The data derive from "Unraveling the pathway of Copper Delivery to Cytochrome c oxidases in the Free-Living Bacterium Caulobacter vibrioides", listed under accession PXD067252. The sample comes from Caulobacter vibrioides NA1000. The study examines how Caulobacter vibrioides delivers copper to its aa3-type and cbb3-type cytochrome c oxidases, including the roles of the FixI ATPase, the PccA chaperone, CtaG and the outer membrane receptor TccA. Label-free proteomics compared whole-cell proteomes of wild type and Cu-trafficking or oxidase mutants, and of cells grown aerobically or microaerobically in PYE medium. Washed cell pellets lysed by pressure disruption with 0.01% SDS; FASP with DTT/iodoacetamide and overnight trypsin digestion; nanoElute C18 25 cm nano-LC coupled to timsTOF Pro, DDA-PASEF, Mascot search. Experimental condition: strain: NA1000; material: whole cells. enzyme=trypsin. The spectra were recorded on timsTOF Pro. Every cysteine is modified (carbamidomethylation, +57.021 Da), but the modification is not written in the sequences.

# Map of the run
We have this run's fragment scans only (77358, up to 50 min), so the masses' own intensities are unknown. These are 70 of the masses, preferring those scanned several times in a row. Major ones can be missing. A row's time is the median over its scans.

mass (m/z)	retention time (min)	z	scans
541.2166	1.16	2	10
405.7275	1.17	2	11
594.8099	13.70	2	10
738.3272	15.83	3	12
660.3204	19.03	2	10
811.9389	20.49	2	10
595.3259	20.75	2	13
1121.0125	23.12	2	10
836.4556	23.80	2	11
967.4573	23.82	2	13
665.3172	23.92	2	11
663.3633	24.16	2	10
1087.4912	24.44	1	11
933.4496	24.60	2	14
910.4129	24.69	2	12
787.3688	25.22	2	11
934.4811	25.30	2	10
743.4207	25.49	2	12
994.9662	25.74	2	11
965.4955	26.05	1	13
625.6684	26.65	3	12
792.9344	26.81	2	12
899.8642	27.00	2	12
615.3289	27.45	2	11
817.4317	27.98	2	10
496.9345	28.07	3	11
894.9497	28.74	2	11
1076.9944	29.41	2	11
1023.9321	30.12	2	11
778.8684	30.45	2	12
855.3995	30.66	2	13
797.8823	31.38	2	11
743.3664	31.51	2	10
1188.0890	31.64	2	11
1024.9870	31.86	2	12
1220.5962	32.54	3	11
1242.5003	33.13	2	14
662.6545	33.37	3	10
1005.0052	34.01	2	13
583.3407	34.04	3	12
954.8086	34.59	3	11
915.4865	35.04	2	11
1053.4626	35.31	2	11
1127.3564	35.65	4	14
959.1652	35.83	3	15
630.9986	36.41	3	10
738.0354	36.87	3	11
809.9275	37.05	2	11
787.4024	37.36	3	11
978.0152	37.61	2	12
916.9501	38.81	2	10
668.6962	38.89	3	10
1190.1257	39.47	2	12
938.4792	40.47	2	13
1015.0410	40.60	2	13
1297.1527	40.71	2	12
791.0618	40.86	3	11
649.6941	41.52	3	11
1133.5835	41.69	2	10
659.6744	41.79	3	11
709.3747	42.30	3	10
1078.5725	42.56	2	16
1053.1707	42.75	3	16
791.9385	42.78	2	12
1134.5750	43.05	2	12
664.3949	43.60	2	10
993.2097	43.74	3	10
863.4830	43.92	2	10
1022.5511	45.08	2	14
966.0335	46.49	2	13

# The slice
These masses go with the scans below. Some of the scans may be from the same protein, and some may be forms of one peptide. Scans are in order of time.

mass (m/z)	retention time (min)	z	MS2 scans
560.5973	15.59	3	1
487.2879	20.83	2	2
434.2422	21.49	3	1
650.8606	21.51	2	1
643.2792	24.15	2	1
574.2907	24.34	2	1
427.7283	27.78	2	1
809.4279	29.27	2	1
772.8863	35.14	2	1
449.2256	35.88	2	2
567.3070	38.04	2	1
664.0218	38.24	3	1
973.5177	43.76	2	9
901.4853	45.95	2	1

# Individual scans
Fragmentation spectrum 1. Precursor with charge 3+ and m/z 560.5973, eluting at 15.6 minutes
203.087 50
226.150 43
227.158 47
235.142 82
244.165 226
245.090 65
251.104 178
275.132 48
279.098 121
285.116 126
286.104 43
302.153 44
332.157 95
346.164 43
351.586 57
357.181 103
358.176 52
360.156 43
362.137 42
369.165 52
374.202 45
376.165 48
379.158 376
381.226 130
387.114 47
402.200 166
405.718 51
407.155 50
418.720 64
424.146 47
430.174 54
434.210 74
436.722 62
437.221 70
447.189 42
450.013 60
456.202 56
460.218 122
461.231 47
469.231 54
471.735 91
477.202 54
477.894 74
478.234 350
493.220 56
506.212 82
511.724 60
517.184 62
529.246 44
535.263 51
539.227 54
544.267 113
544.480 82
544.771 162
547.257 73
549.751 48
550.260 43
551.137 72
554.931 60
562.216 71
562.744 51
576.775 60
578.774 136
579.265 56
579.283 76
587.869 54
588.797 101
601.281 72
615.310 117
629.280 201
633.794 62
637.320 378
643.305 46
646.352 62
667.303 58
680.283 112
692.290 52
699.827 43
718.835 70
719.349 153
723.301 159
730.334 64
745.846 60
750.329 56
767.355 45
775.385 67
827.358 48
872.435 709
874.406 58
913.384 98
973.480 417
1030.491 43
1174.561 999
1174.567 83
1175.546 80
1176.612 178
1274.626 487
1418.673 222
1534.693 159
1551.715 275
Best hit: GADYVSNTPEGHAHPK (confident)
Marked peaks: y2 = 244.165, int(DY-CO) = 251.104, int(DY) = 279.098, int(HAH) = 346.164, a4 = 379.158, y3 = 381.226, int(VSNT) = 402.200, b4 = 407.155, y8^2 = 436.722, y9-H2O^2 = 478.234, y10-H2O^2 = 535.263, y10^2 = 544.267, y11-H2O^2 = 578.774, y11-NH3^2 = 579.265, int(PEGHAH) = 629.280, y12^2 = 637.320, y7 = 775.385, y8 = 872.435, y9 = 973.480, y11 = 1174.561, y13-H2O = 1418.673, y14-NH3 = 1534.693, y14 = 1551.715

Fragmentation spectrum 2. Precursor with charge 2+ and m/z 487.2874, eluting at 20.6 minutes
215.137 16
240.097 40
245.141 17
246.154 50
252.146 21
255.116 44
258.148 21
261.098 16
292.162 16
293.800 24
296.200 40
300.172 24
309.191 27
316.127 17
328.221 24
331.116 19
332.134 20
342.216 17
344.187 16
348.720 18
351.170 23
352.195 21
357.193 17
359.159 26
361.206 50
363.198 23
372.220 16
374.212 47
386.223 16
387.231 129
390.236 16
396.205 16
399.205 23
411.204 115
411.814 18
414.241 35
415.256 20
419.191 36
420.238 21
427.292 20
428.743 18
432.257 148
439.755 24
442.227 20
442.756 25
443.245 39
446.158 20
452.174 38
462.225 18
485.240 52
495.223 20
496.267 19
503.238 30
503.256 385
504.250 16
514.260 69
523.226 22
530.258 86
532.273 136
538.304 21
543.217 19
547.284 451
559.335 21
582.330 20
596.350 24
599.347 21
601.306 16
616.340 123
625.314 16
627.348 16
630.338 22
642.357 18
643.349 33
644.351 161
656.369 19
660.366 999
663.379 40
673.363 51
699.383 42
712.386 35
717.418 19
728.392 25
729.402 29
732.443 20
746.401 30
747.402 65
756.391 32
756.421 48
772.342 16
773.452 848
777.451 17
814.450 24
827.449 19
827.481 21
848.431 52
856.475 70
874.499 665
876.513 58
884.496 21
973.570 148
Best hit: VTILDREK (confident)
Marked peaks: int(TI) = 215.137, y2-H2O = 258.148, b3-H2O = 296.200, int(TIL) = 328.221, y6^2 = 387.231, b4 = 427.292, y7-H2O^2 = 428.743, y3 = 432.257, int(LDRE) = 514.260, y4-NH3 = 530.258, y4 = 547.284, y5-H2O = 642.357, y5-NH3 = 643.349, y5 = 660.366, y6-NH3 = 756.421, y6 = 773.452, y7 = 874.499, parent = 973.570

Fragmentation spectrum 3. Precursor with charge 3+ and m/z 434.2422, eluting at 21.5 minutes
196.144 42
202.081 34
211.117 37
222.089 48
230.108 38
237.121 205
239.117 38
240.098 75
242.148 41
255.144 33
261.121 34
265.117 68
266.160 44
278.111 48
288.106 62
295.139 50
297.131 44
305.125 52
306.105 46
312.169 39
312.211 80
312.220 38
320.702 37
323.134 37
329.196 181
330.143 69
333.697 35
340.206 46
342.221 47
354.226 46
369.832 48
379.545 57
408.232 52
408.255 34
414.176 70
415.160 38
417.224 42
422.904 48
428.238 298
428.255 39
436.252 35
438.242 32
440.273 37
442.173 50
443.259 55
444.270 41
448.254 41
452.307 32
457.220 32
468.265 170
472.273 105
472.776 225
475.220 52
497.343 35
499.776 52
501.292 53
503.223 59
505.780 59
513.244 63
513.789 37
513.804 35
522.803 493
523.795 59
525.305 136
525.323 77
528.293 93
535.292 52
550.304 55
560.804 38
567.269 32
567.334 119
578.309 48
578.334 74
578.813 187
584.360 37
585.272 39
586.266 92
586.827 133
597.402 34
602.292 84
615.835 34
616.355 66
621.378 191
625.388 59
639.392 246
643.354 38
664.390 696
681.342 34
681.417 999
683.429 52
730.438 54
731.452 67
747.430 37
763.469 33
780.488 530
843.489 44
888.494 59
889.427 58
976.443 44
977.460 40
Best hit: QQTYVPVRPGR (confident)
Marked peaks: b2-H2O = 239.117, b2-NH3 = 240.098, int(TY) = 265.117, y3-NH3 = 312.169, y3 = 329.196, parent-H2O^3 = 428.238, y4-NH3 = 468.265, y8^2 = 472.273, b4-H2O = 503.223, y9-H2O^2 = 513.789, y9^2 = 522.803, b9^2 = 535.292, y5-NH3 = 567.334, y10-NH3^2 = 578.309, y5 = 584.360, y10^2 = 586.827, b5-H2O = 602.292, y6-NH3 = 664.390, y6 = 681.417, y7-NH3 = 763.469, y7 = 780.488

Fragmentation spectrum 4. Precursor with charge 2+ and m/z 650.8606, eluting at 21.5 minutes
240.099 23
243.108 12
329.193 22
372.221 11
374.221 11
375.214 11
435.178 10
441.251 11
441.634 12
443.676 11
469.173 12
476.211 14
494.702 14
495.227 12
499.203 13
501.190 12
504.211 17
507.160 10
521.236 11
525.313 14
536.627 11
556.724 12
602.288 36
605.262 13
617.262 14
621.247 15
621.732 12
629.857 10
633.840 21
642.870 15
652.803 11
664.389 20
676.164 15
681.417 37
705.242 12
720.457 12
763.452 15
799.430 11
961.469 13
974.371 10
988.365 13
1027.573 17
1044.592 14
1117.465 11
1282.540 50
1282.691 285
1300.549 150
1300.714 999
Best hit: QQTYVPVRPGR (probable)
Marked peaks: b2-NH3 = 240.099, y3 = 329.193, b4-NH3 = 504.211, b4 = 521.236, b5-H2O = 602.288, y6-NH3 = 664.389, y6 = 681.417, y7-NH3 = 763.452, y9-NH3 = 1027.573, y9 = 1044.592, parent = 1300.714

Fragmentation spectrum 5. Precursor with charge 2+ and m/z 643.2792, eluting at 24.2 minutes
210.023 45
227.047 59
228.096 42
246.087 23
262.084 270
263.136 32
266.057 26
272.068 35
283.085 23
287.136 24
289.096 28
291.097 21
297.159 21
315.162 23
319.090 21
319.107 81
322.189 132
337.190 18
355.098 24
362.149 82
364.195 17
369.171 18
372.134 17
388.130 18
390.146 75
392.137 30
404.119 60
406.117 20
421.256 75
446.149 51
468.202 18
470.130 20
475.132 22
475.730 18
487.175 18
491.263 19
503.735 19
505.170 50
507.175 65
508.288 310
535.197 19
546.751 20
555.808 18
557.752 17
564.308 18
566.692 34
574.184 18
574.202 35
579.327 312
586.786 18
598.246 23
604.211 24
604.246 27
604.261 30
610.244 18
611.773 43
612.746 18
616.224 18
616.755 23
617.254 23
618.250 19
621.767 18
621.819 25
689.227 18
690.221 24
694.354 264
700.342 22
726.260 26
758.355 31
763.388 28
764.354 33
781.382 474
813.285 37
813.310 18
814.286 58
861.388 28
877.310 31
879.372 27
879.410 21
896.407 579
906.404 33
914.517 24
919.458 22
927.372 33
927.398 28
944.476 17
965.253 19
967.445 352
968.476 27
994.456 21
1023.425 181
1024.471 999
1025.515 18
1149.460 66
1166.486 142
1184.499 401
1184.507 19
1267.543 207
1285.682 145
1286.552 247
Best hit: TCGADSDASVFR (confident)
Marked peaks: b2 = 262.084, int(CGA) = 289.096, b3 = 319.107, y2 = 322.189, a4 = 362.149, b4-H2O = 372.134, b4 = 390.146, y3 = 421.256, y4-NH3 = 491.263, y10-H2O^2 = 503.735, b5 = 505.170, y4 = 508.288, b6-H2O = 574.184, y5 = 579.327, b7-H2O = 689.227, y6 = 694.354, y7-NH3 = 764.354, y7 = 781.382, y8-NH3 = 879.372, y8 = 896.407, y9 = 967.445, y10 = 1024.471, y11-H2O = 1166.486, y11 = 1184.499

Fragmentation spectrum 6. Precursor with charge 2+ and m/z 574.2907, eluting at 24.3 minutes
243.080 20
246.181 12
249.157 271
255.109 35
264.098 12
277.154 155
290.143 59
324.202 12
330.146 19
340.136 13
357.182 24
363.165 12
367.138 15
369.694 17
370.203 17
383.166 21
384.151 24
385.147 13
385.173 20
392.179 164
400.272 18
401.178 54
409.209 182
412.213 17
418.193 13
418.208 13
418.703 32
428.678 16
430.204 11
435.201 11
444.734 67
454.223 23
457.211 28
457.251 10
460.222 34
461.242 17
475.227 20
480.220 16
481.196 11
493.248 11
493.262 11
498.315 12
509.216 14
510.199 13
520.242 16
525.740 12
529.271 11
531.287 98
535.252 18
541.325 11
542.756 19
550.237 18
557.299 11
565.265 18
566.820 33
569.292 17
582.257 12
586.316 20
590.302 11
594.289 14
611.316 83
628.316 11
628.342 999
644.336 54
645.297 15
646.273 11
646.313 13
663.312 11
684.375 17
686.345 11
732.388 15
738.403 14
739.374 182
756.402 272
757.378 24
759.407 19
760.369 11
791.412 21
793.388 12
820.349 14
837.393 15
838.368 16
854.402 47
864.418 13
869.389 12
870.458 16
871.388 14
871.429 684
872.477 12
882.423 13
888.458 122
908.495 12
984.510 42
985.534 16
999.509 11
Best hit: YIDQPLQDR (confident)
Marked peaks: a2 = 249.157, b2 = 277.154, y2 = 290.143, y6-H2O^2 = 369.694, b3 = 392.179, y3-NH3 = 401.178, y3 = 418.208, b4 = 520.242, y4 = 531.287, y5-NH3 = 611.316, y5 = 628.342, y6-H2O = 738.403, y6-NH3 = 739.374, y6 = 756.402, y7-NH3 = 854.402, y7 = 871.429, y8 = 984.510

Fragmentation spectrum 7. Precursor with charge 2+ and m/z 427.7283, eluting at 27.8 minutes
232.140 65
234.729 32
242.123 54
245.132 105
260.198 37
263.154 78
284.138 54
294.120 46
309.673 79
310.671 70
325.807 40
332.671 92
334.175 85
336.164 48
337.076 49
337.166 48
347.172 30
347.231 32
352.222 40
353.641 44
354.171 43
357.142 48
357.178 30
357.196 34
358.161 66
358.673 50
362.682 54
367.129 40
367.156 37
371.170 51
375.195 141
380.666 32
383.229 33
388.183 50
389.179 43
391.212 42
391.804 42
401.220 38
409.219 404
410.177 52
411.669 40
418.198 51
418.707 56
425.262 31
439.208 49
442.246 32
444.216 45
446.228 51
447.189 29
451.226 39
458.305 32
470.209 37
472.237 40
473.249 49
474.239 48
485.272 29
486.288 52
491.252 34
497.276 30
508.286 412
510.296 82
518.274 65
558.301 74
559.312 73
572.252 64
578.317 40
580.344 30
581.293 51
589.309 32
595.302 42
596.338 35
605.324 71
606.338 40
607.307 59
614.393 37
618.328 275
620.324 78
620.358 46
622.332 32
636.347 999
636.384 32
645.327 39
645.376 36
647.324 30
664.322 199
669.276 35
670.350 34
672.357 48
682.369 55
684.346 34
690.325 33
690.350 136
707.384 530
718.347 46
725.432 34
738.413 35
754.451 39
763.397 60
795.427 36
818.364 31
Best hit: FAQVFSR (probable)
Marked peaks: y5-H2O^2 = 309.673, int(VFS) = 334.175, b3 = 347.172, y3-H2O = 391.212, y3 = 409.219, y4 = 508.286, y5 = 636.347, y6 = 707.384

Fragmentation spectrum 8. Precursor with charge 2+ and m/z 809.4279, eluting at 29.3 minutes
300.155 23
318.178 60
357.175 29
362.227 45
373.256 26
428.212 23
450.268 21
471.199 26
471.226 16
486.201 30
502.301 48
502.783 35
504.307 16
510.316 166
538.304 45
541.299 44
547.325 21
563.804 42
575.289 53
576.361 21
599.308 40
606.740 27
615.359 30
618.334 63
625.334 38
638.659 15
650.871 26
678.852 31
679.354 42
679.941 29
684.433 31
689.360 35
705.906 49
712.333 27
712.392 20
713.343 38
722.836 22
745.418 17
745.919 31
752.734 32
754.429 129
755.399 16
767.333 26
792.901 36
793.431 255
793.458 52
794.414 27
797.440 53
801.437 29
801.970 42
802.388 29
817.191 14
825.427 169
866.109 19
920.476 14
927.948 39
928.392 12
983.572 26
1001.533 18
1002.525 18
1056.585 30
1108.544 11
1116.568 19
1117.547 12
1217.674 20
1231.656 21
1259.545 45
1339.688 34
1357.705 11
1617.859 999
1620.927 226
Best hit: FIGALDAHPADHVVR (confident)
Marked peaks: int(ALD) = 300.155, b3 = 318.178, int(GALD) = 357.175, y3 = 373.256, b5 = 502.301, y4 = 510.316, b6-H2O = 599.308, y5 = 625.334, y13^2 = 679.354, y7 = 793.431, b8 = 825.427, y9 = 1001.533, b11 = 1108.544, y10 = 1116.568, y13-H2O = 1339.688, y13 = 1357.705, parent = 1617.859

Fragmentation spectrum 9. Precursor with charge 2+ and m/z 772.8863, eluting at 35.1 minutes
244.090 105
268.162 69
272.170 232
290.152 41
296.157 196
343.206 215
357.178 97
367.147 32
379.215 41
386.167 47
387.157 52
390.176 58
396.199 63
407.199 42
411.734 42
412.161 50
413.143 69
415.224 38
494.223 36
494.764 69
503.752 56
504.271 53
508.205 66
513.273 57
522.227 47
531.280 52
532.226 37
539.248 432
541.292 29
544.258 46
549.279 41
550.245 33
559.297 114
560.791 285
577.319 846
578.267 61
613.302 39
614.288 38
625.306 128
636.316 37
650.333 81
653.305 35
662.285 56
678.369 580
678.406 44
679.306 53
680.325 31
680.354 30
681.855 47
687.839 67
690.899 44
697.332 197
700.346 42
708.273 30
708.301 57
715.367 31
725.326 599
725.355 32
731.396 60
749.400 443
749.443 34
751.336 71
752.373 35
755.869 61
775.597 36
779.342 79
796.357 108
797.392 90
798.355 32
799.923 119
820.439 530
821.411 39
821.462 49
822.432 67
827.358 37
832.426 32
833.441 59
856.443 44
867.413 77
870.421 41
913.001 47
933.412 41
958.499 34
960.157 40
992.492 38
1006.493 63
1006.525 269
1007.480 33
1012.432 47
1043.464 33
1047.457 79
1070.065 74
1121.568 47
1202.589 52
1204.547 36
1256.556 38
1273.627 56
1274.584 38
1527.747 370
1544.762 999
Best hit: [-17.0265]-QALENWAATPHAPR (confident)
Marked peaks: a3 = 268.162, y2 = 272.170, b3 = 296.157, y3 = 343.206, int(LEN) = 357.178, b4-H2O = 407.199, y9-H2O^2 = 494.764, b5-NH3 = 522.227, b5 = 539.248, y10^2 = 560.791, y5 = 577.319, y11^2 = 625.306, y6 = 678.369, y12^2 = 681.855, a6 = 697.332, b6-NH3 = 708.301, b6 = 725.326, y7-H2O = 731.396, y7 = 749.400, b7-NH3 = 779.342, b7 = 796.357, y8 = 820.439, b8 = 867.413, y9 = 1006.525, b12-NH3 = 1256.556, parent = 1544.762

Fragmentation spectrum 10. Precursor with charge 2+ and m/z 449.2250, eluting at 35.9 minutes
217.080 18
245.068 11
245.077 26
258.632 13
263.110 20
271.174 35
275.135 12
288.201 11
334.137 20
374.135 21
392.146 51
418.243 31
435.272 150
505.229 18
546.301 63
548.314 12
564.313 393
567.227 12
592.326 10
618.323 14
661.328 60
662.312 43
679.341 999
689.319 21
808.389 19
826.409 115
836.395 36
Best hit: AFDEFLR (confident)
Marked peaks: int(DE-CO) = 217.080, int(DE) = 245.077, y2-NH3 = 271.174, y2 = 288.201, b3 = 334.137, int(FDE-H2O) = 374.135, int(FDE) = 392.146, y3-NH3 = 418.243, y3 = 435.272, int(DEFL) = 505.229, y4-H2O = 546.301, y4 = 564.313, y5-H2O = 661.328, y5-NH3 = 662.312, y5 = 679.341, y6 = 826.409

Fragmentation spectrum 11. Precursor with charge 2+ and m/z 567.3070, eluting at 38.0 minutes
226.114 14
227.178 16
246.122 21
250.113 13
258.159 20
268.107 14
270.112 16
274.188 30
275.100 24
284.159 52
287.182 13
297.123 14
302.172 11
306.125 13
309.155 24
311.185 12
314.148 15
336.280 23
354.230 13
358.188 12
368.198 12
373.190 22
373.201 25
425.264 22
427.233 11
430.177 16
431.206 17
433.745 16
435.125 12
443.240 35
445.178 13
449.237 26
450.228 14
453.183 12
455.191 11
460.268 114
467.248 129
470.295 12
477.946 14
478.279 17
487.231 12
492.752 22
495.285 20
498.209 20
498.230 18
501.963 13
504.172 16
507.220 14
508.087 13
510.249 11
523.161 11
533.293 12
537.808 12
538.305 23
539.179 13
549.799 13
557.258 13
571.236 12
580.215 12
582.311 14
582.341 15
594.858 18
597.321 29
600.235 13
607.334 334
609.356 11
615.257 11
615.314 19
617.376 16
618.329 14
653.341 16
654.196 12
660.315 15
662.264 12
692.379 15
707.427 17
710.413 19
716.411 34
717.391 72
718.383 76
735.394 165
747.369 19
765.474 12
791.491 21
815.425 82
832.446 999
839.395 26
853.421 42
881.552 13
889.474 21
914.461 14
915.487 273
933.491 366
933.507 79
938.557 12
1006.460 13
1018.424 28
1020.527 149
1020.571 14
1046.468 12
Best hit: LSTPQFWVR (confident)
Marked peaks: y2 = 274.188, b3-H2O = 284.159, b3 = 302.172, y5^2 = 368.198, int(PQF) = 373.190, y3-NH3 = 443.240, y3 = 460.268, y7^2 = 467.248, b5-NH3 = 510.249, y4 = 607.334, y5 = 735.394, y6-NH3 = 815.425, y6 = 832.446, y7-H2O = 915.487, y7 = 933.491, y8 = 1020.527

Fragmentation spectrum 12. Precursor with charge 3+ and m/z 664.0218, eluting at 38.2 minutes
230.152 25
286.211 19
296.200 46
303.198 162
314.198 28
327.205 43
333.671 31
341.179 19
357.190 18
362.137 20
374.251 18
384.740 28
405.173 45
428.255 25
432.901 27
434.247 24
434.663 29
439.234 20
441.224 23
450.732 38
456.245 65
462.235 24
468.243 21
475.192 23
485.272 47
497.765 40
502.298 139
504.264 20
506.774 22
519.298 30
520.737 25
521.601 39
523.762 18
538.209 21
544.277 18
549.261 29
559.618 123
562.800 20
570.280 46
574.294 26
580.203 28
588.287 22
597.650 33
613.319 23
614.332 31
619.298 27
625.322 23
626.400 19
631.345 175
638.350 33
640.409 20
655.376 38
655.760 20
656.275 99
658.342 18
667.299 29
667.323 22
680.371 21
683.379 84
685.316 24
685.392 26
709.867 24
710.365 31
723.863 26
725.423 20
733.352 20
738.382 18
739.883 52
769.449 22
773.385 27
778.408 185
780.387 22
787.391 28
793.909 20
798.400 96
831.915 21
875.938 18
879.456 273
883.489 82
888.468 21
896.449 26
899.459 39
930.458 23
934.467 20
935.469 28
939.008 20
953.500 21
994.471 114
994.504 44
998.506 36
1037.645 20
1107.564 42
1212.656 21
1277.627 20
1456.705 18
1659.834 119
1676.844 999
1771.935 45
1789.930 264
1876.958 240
Best hit: LSLPTKENLDTFEQAVGK (confident)
Marked peaks: int(TK) = 230.152, a3 = 286.211, b3-H2O = 296.200, y3 = 303.198, int(PTK) = 327.205, int(PTKE) = 456.245, y5-NH3 = 485.272, y5 = 502.298, y15^3 = 559.618, y6-H2O = 613.319, y6 = 631.345, b6 = 640.409, parent-NH3^3 = 658.342, y12-NH3^2 = 667.323, b12^2 = 680.371, y13^2 = 739.883, b7 = 769.449, y7 = 778.408, y8 = 879.456, b8 = 883.489, y17-NH3^2 = 930.458, y9 = 994.471, y10 = 1107.564, b11 = 1212.656, y15-NH3 = 1659.834, y15 = 1676.844, y16-H2O = 1771.935, y16 = 1789.930, y17 = 1876.958

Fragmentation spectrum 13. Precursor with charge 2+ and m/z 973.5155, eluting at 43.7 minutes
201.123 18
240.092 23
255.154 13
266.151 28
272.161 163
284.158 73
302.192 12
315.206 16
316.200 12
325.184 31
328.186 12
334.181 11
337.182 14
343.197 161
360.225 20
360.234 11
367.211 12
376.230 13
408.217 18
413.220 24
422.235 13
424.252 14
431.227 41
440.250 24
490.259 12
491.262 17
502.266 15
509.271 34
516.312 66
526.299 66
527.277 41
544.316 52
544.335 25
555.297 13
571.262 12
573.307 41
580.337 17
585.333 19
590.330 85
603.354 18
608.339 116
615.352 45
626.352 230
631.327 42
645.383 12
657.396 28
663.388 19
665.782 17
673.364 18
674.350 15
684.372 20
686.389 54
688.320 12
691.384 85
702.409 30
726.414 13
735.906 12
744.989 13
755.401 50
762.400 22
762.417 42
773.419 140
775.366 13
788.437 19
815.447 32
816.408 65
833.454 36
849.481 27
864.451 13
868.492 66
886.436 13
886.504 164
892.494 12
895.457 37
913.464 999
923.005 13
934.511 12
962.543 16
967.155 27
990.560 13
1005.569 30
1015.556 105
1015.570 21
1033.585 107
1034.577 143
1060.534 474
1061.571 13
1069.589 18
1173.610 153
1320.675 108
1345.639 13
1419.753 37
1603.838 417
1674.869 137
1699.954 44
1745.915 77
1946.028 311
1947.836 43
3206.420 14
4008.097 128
Best hit: unassigned

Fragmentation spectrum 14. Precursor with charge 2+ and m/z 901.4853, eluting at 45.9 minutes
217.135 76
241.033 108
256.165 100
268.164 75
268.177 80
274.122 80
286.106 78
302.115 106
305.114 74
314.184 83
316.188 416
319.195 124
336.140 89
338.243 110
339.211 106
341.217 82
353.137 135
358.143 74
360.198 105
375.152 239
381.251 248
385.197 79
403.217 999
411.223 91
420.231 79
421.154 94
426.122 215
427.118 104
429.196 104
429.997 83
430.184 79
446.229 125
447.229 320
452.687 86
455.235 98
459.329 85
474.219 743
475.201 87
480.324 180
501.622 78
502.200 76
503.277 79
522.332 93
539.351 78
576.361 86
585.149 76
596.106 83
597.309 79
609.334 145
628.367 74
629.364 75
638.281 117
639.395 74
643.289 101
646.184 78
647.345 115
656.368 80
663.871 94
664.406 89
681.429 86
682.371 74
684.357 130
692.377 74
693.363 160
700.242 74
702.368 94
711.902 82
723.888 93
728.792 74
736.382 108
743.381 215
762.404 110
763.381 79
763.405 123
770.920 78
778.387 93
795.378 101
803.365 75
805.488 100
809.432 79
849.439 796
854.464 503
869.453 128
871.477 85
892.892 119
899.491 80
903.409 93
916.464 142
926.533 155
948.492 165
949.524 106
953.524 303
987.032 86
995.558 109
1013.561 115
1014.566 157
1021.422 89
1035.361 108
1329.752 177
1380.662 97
Best hit: N[+0.9840]STAVPLGLVSPYVSPLS (probable)
Marked peaks: int(AVP) = 268.164, b3-H2O = 286.106, y3 = 316.188, b4 = 375.152, int(AVPL) = 381.251, y4 = 403.217, b5 = 474.219, y6-H2O = 647.345, b7 = 684.357, y7 = 762.404, y8 = 849.439, b9 = 854.464, b10 = 953.524

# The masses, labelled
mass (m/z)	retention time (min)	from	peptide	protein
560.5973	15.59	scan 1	GADYVSNTPEGHAHPK	SpsF-related cytidylyltransferase (A0A0H3CBW8)
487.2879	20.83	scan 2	VTILDREK	Lrp-family transcriptional regulator (A0A0H3CCW8)
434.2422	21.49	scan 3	QQTYVPVRPGR	CHASE2 membrane receptor (A0A0H3C5X1)
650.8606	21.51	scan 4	QQTYVPVRPGR	CHASE2 membrane receptor (A0A0H3C5X1)
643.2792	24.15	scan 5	TCGADSDASVFR	CHASE2 membrane receptor (A0A0H3C5X1)
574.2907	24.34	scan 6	YIDQPLQDR	Acyltransferase (A0A0H3CDT5)
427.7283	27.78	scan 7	FAQVFSR	Acyltransferase (A0A0H3CDT5)
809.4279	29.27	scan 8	FIGALDAHPADHVVR	SpsF-related cytidylyltransferase (A0A0H3CBW8)
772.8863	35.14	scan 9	[-17.0265]-QALENWAATPHAPR	CHASE2 membrane receptor (A0A0H3C5X1)
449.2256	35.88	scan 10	AFDEFLR	Lrp-family transcriptional regulator (A0A0H3CCW8)
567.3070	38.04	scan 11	LSTPQFWVR	Acyltransferase (A0A0H3CDT5)
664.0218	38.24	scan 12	LSLPTKENLDTFEQAVGK	Lrp-family transcriptional regulator (A0A0H3CCW8)
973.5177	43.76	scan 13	not assigned	-
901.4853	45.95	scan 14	N[+0.9840]STAVPLGLVSPYVSPLS	Lrp-family transcriptional regulator (A0A0H3CCW8)

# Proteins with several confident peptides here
- Scans 1 and 8: 2 peptides of SpsF-related cytidylyltransferase (CCNA_02946, A0A0H3CBW8). These scans cover residues 81-95 and 119-134 of its 238 residues.
- Scans 2, 10, 12 and 14: 4 peptides of Lrp-family transcriptional regulator (CCNA_03281, A0A0H3CCW8). These scans cover residues 55-62, 75-92, 119-125 and 148-165 of its 165 residues.
- Scans 3, 4, 5 and 9: 3 peptides of CHASE2 membrane receptor (CCNA_00635, A0A0H3C5X1). These scans cover residues 88-98, 150-163 and 313-324 of its 491 residues.
- Scans 6, 7 and 11: 3 peptides of Acyltransferase (CCNA_03052, A0A0H3CDT5). These scans cover residues 65-71, 100-108 and 373-381 of its 390 residues.